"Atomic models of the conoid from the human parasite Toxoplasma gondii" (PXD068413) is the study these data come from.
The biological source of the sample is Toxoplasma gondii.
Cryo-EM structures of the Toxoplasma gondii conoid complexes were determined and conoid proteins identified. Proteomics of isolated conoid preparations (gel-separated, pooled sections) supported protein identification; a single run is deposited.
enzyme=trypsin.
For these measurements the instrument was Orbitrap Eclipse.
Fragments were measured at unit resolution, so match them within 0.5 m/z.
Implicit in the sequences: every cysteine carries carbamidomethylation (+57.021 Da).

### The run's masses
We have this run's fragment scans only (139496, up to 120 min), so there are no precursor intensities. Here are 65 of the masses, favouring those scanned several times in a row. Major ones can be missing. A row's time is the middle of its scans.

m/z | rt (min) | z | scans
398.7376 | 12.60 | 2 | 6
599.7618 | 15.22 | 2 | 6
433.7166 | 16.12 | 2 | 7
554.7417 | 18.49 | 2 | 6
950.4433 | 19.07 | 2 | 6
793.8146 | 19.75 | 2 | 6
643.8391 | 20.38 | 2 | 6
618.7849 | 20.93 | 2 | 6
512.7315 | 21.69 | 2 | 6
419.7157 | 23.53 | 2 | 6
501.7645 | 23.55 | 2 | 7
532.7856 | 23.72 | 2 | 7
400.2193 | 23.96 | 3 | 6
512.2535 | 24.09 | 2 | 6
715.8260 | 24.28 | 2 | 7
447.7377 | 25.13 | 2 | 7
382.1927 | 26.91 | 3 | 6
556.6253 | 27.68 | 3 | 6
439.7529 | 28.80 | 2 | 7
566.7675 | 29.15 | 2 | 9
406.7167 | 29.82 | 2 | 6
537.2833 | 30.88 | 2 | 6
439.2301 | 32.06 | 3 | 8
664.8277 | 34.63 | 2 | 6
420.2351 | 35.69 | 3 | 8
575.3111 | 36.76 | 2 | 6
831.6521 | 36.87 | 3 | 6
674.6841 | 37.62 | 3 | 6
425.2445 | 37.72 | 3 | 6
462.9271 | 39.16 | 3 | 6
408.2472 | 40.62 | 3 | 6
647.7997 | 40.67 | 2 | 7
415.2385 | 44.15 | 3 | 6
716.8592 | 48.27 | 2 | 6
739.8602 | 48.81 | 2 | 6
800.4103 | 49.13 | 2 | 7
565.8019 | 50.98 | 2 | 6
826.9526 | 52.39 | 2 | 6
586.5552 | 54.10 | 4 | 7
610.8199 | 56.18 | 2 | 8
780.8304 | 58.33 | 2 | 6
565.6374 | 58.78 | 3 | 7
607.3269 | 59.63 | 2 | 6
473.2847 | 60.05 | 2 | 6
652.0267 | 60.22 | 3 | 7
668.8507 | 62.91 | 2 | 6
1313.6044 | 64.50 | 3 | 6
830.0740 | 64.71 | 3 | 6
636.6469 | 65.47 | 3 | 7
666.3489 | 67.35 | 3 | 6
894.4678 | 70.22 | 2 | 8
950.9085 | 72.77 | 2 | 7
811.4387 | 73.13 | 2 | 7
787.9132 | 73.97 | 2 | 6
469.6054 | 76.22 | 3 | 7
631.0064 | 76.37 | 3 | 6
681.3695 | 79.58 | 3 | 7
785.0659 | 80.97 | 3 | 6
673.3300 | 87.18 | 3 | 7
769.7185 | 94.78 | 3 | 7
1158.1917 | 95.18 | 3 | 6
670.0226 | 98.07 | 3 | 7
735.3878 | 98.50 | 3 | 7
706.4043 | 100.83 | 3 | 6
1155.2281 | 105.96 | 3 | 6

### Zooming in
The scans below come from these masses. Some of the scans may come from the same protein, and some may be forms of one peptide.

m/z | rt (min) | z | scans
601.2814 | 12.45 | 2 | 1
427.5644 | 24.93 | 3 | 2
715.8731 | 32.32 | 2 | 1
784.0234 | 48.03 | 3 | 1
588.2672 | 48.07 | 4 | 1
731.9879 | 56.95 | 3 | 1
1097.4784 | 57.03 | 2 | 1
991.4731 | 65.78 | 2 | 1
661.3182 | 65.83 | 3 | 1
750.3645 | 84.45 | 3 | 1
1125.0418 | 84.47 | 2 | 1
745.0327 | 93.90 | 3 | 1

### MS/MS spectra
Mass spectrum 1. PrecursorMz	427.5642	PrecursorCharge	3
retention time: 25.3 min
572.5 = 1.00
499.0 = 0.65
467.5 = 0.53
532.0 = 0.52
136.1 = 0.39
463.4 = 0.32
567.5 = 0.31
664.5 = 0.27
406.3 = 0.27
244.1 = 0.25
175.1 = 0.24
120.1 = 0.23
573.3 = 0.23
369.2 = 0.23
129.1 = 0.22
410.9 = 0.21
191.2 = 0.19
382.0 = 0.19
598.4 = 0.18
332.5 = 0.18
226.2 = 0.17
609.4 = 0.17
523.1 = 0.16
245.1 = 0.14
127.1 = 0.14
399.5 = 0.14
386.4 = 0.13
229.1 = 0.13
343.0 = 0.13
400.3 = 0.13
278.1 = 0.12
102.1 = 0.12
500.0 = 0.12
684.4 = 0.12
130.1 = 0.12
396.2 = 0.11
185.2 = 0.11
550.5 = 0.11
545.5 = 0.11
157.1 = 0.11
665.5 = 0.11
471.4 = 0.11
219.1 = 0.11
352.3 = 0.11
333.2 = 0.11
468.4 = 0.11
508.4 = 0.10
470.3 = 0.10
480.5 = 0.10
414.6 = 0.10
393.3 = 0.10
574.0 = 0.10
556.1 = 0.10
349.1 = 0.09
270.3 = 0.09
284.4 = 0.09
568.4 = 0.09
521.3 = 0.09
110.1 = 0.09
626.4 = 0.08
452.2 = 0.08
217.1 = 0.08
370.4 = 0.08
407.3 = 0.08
Proposed peptides:
1. M(+15.99)AELRPPTPPR (near certain)
Source protein: Serine/threonine-protein phosphatase (TGME49_290170, S8GHS2)
Annotation: 120.1 a1, 175.1 y1, 191.2 a2, 219.1 b2, 284.4 y5++, 369.2 y3, 370.4 y3 13C, 406.3 b7++, 410.9 y7++, 467.5 y8++, 470.3 y4, 532.0 y9++, 567.5 y10++ or y5, 664.5 y6, 665.5 y6 13C

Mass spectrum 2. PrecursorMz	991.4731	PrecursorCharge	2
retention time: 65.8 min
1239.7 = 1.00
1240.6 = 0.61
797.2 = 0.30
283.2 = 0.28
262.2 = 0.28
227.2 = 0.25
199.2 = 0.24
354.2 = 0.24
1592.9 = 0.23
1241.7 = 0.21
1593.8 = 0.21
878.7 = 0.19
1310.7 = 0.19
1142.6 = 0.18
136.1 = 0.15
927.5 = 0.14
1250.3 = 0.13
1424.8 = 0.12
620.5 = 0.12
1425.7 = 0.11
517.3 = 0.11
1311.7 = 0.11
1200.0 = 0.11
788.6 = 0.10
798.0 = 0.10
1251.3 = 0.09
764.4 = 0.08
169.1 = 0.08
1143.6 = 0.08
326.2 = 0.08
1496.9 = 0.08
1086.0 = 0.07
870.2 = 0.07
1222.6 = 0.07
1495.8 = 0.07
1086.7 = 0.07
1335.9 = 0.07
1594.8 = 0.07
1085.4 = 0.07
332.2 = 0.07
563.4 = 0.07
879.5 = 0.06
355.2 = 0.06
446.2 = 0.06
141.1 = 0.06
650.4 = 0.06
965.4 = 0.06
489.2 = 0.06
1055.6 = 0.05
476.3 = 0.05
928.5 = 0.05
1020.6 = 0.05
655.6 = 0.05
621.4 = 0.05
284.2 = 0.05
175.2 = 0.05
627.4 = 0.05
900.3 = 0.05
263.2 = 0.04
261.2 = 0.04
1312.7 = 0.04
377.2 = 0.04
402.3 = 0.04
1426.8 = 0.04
Proposed peptides:
1. LIYPANAPSQYNSWDSR (near certain)
Source protein: Serine/threonine-protein phosphatase (TGME49_290170, S8GHS2)
Annotation: 136.1 Imm-Y, 175.2 y1, 199.2 a2, 227.2 b2, 262.2 y2, 377.2 y3, 563.4 y4, 620.5 y10++, 650.4 y5, 655.6 b6-NH3, 764.4 y6, 797.2 y14++, 878.7 y15++, 927.5 y7, 928.5 y7 13C, 1142.6 y9, 1143.6 y9 13C, 1222.6 y10-NH3, 1239.7 y10, 1240.6 y10 13C, 1310.7 y11, 1311.7 y11 13C, 1424.8 y12, 1425.7 y12 13C, 1495.8 y13, 1496.9 y13 13C, 1592.9 y14, 1593.8 y14 13C

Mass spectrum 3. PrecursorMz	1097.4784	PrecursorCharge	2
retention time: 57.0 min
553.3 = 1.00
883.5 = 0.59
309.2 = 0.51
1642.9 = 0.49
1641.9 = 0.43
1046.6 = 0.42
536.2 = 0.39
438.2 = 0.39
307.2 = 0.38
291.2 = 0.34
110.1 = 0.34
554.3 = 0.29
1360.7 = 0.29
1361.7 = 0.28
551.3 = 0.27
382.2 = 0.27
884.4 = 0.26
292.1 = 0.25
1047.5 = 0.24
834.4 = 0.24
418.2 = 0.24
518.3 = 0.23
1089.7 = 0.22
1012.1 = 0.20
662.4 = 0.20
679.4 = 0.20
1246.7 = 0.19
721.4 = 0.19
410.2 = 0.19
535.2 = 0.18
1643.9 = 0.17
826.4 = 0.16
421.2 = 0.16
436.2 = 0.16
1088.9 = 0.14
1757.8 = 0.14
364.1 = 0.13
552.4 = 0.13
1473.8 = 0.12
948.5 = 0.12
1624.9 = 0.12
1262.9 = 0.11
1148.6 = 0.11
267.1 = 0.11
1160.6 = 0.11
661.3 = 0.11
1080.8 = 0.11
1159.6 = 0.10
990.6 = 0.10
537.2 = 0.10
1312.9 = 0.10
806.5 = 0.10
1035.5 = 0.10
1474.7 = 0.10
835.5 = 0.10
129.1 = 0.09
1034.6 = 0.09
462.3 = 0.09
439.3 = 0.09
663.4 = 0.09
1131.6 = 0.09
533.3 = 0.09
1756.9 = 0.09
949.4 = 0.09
Proposed peptides:
1. GNHEDPAINSLYGFQDECK (near certain)
Source protein: Serine/threonine-protein phosphatase (TGME49_290170, S8GHS2)
Annotation: 110.1 Imm-H, 129.1 y1-H2O, 291.2 b3-H2O, 307.2 y2, 309.2 b3, 410.2 a4, 418.2 y3-H2O, 421.2 b4-NH3, 436.2 y3, 438.2 b4, 439.3 b4 13C, 518.3 b10++, 533.3 y4-H2O, 535.2 b5-H2O, 536.2 b5-NH3, 537.2 b5-NH3 13C, 551.3 y4, 552.4 y4 13C, 553.3 b5, 554.3 b5 13C, 661.3 y5-H2O, 662.4 y5-NH3, 663.4 y5-NH3 13C, 679.4 y5, 721.4 b7, 806.5 a8, 826.4 y6, 834.4 b8, 835.5 b8 13C, 883.5 y7, 884.4 y7 13C, 948.5 b9, 949.4 b9 13C, 1012.1 y17++, 1035.5 b10, 1046.6 y8, 1047.5 y8 13C, 1088.9 parent-H2O++, 1131.6 b11-NH3, 1148.6 b11, 1159.6 y9, 1246.7 y10, 1360.7 y11, 1361.7 y11 13C, 1473.8 y12, 1474.7 y12 13C, 1641.9 y14, 1642.9 y14 13C, 1756.9 y15

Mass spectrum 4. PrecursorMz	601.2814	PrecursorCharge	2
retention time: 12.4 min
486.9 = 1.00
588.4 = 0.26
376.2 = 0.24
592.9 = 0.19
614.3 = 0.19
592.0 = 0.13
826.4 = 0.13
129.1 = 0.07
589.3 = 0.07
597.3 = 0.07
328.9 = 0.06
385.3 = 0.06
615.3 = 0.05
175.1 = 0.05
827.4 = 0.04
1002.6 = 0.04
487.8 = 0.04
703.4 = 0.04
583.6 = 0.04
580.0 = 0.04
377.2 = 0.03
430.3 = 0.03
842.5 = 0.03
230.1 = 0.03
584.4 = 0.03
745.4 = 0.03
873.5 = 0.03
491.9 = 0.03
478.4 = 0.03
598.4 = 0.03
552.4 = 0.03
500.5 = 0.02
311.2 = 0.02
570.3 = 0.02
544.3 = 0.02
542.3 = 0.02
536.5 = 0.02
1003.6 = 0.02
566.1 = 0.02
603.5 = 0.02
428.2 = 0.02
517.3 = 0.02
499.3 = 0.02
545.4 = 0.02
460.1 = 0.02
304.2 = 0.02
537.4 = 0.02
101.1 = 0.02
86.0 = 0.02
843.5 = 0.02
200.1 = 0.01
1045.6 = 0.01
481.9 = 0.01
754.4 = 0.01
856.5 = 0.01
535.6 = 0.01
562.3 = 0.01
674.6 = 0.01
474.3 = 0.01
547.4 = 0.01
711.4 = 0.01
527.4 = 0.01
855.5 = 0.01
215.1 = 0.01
Proposed peptides:
1. NDIRDPDGSGR (near certain)
Source protein: Serine/threonine-protein phosphatase (TGME49_290170, S8GHS2)
Annotation: 175.1 y1, 230.1 b2, 376.2 y4, 377.2 y4 13C, 430.3 y8++, 486.9 y9++, 544.3 y10++, 570.3 y6-H2O, 588.4 y6, 589.3 y6 13C, 592.0 parent-H2O++, 597.3 b5-NH3, 598.4 b5-NH3 13C, 614.3 b5, 615.3 b5 13C, 703.4 y7, 711.4 b6, 826.4 b7, 827.4 b7 13C

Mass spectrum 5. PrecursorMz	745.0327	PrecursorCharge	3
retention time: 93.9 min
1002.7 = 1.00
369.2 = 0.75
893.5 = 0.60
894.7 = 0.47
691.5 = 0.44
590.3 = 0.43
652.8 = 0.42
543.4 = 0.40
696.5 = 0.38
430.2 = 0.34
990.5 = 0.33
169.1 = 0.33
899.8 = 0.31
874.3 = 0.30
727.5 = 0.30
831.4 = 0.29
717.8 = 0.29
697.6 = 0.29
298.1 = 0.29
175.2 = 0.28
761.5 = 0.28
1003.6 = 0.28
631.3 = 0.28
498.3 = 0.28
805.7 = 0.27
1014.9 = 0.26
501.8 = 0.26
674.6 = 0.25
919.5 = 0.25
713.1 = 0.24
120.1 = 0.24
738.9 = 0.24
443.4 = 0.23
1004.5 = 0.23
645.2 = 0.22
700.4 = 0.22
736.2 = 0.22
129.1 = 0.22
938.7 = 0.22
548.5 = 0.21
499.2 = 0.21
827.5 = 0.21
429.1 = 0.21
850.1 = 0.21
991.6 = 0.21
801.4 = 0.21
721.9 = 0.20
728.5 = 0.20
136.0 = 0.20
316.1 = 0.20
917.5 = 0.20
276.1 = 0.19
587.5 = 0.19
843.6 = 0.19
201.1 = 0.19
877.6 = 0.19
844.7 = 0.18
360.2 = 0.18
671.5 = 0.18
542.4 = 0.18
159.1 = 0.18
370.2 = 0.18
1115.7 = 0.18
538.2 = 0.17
Proposed peptides:
1. VTDLLWSDPTDNDSMLGVVR (near certain)
Source protein: Serine/threonine-protein phosphatase (TGME49_290170, S8GHS2)
Annotation: 159.1 Imm-W, 175.2 y1, 201.1 b2, 298.1 b3-H2O, 316.1 b3, 429.1 b4, 430.2 y4, 542.4 b5, 543.4 y5, 652.8 y12++, 674.6 y6, 700.4 a6, 761.5 y7, 893.5 b16-H2O++, 990.5 y9, 991.6 y9 13C

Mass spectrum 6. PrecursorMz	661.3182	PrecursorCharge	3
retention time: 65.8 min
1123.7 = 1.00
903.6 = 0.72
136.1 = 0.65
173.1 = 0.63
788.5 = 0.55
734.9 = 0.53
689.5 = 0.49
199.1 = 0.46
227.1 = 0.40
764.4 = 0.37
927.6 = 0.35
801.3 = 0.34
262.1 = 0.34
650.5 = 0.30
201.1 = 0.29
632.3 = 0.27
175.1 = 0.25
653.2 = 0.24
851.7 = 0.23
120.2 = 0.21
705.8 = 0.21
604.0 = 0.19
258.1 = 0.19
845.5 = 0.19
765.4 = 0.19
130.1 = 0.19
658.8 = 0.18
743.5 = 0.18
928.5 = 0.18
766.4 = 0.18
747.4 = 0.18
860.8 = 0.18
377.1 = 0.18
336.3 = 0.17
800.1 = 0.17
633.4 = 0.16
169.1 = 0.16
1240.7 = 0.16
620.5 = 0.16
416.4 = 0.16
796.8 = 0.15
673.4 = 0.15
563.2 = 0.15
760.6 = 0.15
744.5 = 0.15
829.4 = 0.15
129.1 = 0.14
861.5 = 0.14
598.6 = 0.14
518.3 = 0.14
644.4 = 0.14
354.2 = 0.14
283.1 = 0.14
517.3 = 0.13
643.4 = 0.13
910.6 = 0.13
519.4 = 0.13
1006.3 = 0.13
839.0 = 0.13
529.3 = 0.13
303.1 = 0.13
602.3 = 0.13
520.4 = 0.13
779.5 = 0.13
The same neutral mass as scan 2, in a different charge state and at about the same time. Recurring here: that scan's y1, y2, y3, y4, y5, y6, y10++ and y14++.
Proposed peptides:
1. LIYPANAPSQYNSWDSR (near certain)
Source protein: Serine/threonine-protein phosphatase (TGME49_290170, S8GHS2)
Annotation: 136.1 Imm-Y, 175.1 y1, 199.1 a2, 227.1 b2, 262.1 y2, 377.1 y3, 563.2 y4, 620.5 y10++, 632.3 y5-H2O, 644.4 a6, 650.5 y5, 743.5 b7, 747.4 y6-NH3, 764.4 y6, 765.4 y6 13C, 796.8 y14++, 860.8 b15++, 927.6 b9 or y7

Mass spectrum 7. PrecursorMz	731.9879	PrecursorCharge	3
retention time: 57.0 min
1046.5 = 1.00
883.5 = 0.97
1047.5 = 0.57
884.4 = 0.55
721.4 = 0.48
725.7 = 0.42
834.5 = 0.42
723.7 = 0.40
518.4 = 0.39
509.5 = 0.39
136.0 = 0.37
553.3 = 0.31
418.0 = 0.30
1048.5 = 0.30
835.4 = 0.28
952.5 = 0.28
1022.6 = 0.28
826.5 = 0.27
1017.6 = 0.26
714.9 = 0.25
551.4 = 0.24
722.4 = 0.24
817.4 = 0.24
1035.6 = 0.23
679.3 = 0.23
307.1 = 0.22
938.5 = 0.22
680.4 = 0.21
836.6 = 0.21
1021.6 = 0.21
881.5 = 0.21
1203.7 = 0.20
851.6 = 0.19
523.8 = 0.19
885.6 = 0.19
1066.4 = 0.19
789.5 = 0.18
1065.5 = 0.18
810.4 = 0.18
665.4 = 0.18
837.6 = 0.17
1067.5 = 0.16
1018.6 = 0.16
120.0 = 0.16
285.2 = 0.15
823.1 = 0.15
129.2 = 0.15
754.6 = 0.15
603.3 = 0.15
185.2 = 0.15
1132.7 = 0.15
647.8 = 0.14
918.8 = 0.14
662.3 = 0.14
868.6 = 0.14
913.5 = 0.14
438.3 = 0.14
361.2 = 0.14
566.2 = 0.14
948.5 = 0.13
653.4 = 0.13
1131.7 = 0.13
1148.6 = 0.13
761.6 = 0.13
The same neutral mass as scan 3, at another charge and at about the same time. The peaks in common include that scan's b10++, b11, y2, y4, y5, y6, y7 and y8.
Proposed peptides:
1. GNHEDPAINSLYGFQDECK (near certain)
Source protein: Serine/threonine-protein phosphatase (TGME49_290170, S8GHS2)
Annotation: 120.0 Imm-F, 129.2 y1-H2O, 136.0 Imm-Y, 307.1 y2, 361.2 b7++, 418.0 b8++, 438.3 b4, 509.5 b10-H2O++, 518.4 b10++, 523.8 y8++, 551.4 y4, 553.3 b5, 662.3 y5-NH3, 679.3 y5, 721.4 b7, 722.4 b7 13C, 817.4 b8-NH3, 826.5 y6, 834.5 b8, 835.4 b8 13C, 883.5 y7, 884.4 y7 13C, 948.5 b9, 1035.6 b10, 1046.5 y8, 1047.5 y8 13C, 1148.6 b11

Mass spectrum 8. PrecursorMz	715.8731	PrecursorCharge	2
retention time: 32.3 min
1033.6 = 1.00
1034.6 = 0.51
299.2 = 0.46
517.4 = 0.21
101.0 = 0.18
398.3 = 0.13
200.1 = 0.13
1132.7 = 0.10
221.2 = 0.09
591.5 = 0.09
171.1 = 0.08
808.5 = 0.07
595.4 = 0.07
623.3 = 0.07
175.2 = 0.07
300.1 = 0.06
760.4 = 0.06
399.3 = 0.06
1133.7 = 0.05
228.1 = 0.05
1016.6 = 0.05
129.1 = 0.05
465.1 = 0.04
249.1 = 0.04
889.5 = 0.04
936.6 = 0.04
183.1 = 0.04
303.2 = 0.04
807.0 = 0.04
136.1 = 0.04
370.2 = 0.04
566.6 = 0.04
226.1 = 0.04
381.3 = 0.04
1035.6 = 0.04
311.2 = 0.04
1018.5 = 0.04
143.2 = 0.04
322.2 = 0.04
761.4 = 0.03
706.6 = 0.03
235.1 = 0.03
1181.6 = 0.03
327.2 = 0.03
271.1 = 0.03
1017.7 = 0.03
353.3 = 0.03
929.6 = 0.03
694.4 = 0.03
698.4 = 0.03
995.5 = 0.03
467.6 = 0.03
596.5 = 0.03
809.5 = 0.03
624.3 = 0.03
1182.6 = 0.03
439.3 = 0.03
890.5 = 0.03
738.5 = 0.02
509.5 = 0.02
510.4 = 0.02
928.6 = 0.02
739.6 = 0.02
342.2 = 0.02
Proposed peptides:
1. VAQVPQNVYEQR (near certain)
Source protein: Serine/threonine-protein phosphatase (TGME49_290170, S8GHS2)
Annotation: 136.1 Imm-Y, 143.2 a2, 171.1 b2, 175.2 y1, 271.1 a3, 299.2 b3, 303.2 y2, 370.2 a4, 381.3 b4-NH3, 398.3 b4, 517.4 y8++, 595.4 y4, 596.5 y4 13C, 623.3 b6, 624.3 b6 13C, 694.4 y5, 936.6 y7, 1016.6 y8-NH3, 1017.7 y8-NH3 13C, 1033.6 y8, 1034.6 y8 13C, 1132.7 y9, 1133.7 y9 13C

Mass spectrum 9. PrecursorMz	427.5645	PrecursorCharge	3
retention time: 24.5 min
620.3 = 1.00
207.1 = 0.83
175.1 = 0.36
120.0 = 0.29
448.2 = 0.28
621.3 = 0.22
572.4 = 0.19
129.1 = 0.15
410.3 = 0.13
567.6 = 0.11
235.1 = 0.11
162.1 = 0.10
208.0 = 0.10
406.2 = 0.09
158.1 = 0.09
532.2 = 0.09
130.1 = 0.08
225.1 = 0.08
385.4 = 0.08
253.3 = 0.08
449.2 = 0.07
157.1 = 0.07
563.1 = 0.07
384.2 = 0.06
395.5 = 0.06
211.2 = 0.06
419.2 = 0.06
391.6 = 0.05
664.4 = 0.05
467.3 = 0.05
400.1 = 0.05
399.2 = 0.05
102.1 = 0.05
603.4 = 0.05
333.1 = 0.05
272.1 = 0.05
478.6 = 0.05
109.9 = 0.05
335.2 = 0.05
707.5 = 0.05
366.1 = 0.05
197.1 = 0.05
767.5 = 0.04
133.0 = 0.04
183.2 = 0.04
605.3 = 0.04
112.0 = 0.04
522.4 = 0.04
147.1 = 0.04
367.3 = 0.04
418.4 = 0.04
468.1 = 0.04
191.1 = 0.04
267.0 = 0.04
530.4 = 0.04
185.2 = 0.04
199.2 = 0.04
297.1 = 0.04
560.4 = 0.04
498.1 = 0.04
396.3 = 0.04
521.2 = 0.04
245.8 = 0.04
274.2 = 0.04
The same precursor as scan 1. The peaks in common include scan 1's b7++, y1, y6 and y9++.
Proposed peptides:
1. M(+15.99)AELRPPTPPR (near certain)
Source protein: Serine/threonine-protein phosphatase (TGME49_290170, S8GHS2)
Annotation: 120.0 a1, 158.1 y1-NH3, 175.1 y1, 191.1 a2, 272.1 y2, 406.2 b7++, 448.2 b8-NH3++ or b8-H2O++, 532.2 y9++, 567.6 y10++, 664.4 y6

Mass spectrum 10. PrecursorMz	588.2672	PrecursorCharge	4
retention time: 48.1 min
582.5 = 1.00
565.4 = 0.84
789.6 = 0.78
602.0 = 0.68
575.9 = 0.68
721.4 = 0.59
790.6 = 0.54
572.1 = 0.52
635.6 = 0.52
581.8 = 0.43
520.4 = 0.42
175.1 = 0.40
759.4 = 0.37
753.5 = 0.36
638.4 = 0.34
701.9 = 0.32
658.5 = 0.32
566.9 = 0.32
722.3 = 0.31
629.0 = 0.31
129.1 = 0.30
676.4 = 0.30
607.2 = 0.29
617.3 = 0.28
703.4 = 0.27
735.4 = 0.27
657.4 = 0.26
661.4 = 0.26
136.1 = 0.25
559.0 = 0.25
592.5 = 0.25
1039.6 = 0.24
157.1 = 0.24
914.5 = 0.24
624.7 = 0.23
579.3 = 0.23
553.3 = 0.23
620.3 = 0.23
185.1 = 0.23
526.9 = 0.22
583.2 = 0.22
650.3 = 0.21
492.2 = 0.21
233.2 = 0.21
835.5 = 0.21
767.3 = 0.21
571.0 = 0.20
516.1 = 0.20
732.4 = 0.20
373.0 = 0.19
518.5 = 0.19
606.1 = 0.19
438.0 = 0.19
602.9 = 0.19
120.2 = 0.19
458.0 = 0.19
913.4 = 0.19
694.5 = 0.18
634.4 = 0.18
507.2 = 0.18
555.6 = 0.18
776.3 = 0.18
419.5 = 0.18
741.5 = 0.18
Against scan 3, this peptide measures about 156.10 Da heavier. Recurring here: that scan's b4, b5, b7 and b10++. Moved by the same mass: that scan's y3 to 592.5 (y4 here), y5 to 835.5 (y6 here), y7 to 1039.6 (y8 here).
Proposed peptides:
1. GNHEDPAINSLYGFQDECKR (near certain)
Source protein: Serine/threonine-protein phosphatase (TGME49_290170, S8GHS2)
Annotation: 120.2 Imm-F, 136.1 Imm-Y, 157.1 y1-H2O, 175.1 y1, 438.0 b4, 518.5 b10++, 520.4 y8++, 553.3 b5, 592.5 y4, 602.0 y9++, 638.4 y16+++, 650.3 b6, 658.5 y10++, 701.9 y11++, 721.4 b7, 722.3 b7 13C, 835.5 y6, 1039.6 y8

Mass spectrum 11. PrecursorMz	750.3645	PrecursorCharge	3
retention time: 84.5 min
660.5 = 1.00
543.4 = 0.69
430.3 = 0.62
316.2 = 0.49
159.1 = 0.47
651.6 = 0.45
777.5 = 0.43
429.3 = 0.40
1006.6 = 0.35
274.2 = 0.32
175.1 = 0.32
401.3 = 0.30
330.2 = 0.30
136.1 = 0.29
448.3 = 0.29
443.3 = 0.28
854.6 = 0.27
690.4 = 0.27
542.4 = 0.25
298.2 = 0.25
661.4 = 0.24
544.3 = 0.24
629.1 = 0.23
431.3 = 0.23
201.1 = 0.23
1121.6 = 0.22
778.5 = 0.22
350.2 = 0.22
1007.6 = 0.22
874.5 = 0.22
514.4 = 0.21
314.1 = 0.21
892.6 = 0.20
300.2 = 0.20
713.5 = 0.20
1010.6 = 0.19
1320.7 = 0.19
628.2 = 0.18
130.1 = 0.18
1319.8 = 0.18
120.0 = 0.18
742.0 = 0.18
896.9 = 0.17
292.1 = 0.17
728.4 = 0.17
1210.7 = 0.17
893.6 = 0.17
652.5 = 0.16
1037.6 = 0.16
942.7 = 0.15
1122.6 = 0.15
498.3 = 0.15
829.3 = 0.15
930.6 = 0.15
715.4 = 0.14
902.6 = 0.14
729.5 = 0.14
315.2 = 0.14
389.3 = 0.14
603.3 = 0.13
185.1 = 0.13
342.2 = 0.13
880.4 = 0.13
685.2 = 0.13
Relative to scan 5, the neutral mass is about 16.00 Da heavier. Shared peaks include that scan's b2, b3, b4, b5, y1, y4 and y5. Moved by the same mass, divided by the ion's charge: scan 5's y6 to 690.4, y7 to 777.5, y9 to 1006.6, y12++ to 660.5.
Proposed peptides:
1. VTDLLWSDPTDNDSM(+15.99)LGVVR (near certain)
Source protein: Serine/threonine-protein phosphatase (TGME49_290170, S8GHS2)
Annotation: 159.1 Imm-W, 175.1 y1, 201.1 b2, 274.2 y2, 298.2 b3-H2O, 316.2 b3, 389.3 y7++, 401.3 a4, 429.3 b4, 430.3 y4, 431.3 y4 13C, 514.4 a5 or b9++, 542.4 b5, 543.4 y5, 544.3 y5 13C, 651.6 y12-H2O++, 660.5 y12++, 690.4 y6, 728.4 b6, 777.5 y7, 778.5 y7 13C, 854.6 y15++, 892.6 y8, 930.6 b8, 1006.6 y9, 1007.6 y9 13C, 1121.6 y10, 1122.6 y10 13C, 1319.8 y12

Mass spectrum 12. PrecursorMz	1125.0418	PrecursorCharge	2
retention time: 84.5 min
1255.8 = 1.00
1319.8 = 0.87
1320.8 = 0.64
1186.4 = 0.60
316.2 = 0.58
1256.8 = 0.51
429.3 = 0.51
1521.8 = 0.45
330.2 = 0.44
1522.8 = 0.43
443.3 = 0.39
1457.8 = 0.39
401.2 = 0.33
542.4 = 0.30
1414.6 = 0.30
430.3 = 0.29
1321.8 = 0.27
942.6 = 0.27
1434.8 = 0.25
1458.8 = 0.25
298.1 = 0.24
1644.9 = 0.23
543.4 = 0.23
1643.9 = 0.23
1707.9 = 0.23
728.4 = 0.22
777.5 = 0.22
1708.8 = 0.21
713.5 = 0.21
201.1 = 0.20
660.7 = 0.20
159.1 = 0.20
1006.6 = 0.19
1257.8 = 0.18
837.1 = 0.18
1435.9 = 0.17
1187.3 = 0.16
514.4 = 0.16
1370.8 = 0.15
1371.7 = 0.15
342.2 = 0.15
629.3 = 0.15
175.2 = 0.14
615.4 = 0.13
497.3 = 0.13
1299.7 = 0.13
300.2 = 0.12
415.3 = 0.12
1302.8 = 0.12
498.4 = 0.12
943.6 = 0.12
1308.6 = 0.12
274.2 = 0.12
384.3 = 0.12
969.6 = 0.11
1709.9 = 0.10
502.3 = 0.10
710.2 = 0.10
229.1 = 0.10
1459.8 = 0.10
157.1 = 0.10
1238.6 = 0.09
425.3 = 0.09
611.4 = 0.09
Same neutral mass as scan 11, at another charge and at about the same time. Recurring here: that scan's b5, b6, y1, y2, y7, y9, y12 and y12++.
Proposed peptides:
1. VTDLLWSDPTDNDSM(+15.99)LGVVR (near certain)
Source protein: Serine/threonine-protein phosphatase (TGME49_290170, S8GHS2)
Annotation: 157.1 y1-H2O, 159.1 Imm-W, 175.2 y1, 201.1 b2, 274.2 y2, 298.1 b3-H2O, 316.2 b3, 401.2 a4, 429.3 b4, 514.4 a5, 542.4 b5, 660.7 y12++, 728.4 b6, 777.5 y7, 1006.6 y9, 1319.8 y12, 1320.8 y12 13C, 1434.8 y13, 1435.9 y13 13C, 1521.8 y14, 1522.8 y14 13C, 1707.9 y15, 1708.8 y15 13C

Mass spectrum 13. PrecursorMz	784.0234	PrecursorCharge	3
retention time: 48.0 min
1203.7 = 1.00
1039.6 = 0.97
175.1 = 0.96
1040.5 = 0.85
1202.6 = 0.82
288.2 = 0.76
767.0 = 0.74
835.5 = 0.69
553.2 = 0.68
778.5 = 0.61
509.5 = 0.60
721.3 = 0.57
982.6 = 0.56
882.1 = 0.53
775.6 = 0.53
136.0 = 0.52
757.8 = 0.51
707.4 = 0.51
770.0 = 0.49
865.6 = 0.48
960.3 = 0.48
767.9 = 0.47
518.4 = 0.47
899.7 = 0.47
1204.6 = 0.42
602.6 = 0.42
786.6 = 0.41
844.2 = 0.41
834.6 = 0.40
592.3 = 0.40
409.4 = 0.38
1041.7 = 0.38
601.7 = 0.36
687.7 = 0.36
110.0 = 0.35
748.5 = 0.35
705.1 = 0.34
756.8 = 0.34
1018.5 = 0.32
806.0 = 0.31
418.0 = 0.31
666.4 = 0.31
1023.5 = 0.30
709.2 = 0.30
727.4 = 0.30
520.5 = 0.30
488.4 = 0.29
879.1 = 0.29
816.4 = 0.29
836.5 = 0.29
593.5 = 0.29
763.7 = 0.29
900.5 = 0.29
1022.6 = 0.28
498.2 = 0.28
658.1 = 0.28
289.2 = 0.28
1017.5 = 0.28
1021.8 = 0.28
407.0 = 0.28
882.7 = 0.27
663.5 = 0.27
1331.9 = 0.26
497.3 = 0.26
The same neutral mass as scan 10, in a different charge state and at about the same time. Recurring here: scan 10's b5, b7, b10++, y1, y4, y6, y8 and y8++.
Proposed peptides:
1. GNHEDPAINSLYGFQDECKR (near certain)
Source protein: Serine/threonine-protein phosphatase (TGME49_290170, S8GHS2)
Annotation: 110.0 Imm-H, 136.0 Imm-Y, 175.1 y1, 418.0 b8++, 518.4 b10++, 520.5 y8++, 553.2 b5, 592.3 y4, 707.4 y5, 721.3 b7, 816.4 b8-H2O, 834.6 b8, 835.5 y6, 836.5 y6 13C, 899.7 y15++, 982.6 y7, 1017.5 b10-H2O, 1021.8 y17++, 1022.6 y8-NH3, 1039.6 y8, 1202.6 y9

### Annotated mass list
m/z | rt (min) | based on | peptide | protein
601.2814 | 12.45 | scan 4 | NDIRDPDGSGR | Serine/threonine-protein phosphatase (S8GHS2)
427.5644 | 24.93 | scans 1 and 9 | M(+15.99)AELRPPTPPR | Serine/threonine-protein phosphatase (S8GHS2)
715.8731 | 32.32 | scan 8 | VAQVPQNVYEQR | Serine/threonine-protein phosphatase (S8GHS2)
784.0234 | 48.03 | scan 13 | GNHEDPAINSLYGFQDECKR | Serine/threonine-protein phosphatase (S8GHS2)
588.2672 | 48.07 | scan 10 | GNHEDPAINSLYGFQDECKR | Serine/threonine-protein phosphatase (S8GHS2)
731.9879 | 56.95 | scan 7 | GNHEDPAINSLYGFQDECK | Serine/threonine-protein phosphatase (S8GHS2)
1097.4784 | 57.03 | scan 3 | GNHEDPAINSLYGFQDECK | Serine/threonine-protein phosphatase (S8GHS2)
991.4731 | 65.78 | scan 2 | LIYPANAPSQYNSWDSR | Serine/threonine-protein phosphatase (S8GHS2)
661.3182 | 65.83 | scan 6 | LIYPANAPSQYNSWDSR | Serine/threonine-protein phosphatase (S8GHS2)
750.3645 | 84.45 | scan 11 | VTDLLWSDPTDNDSM(+15.99)LGVVR | Serine/threonine-protein phosphatase (S8GHS2)
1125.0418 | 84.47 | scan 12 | VTDLLWSDPTDNDSM(+15.99)LGVVR | Serine/threonine-protein phosphatase (S8GHS2)
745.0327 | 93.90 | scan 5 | VTDLLWSDPTDNDSMLGVVR | Serine/threonine-protein phosphatase (S8GHS2)

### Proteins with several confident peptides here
- Scans 1, 2, 3, 4, 5, 6, 7, 8, 9, 10, 11, 12 and 13: 7 peptides of Serine/threonine-protein phosphatase (TGME49_290170, S8GHS2). These scans cover residues 698-717, 776-818 and 890-917 of its 931 residues.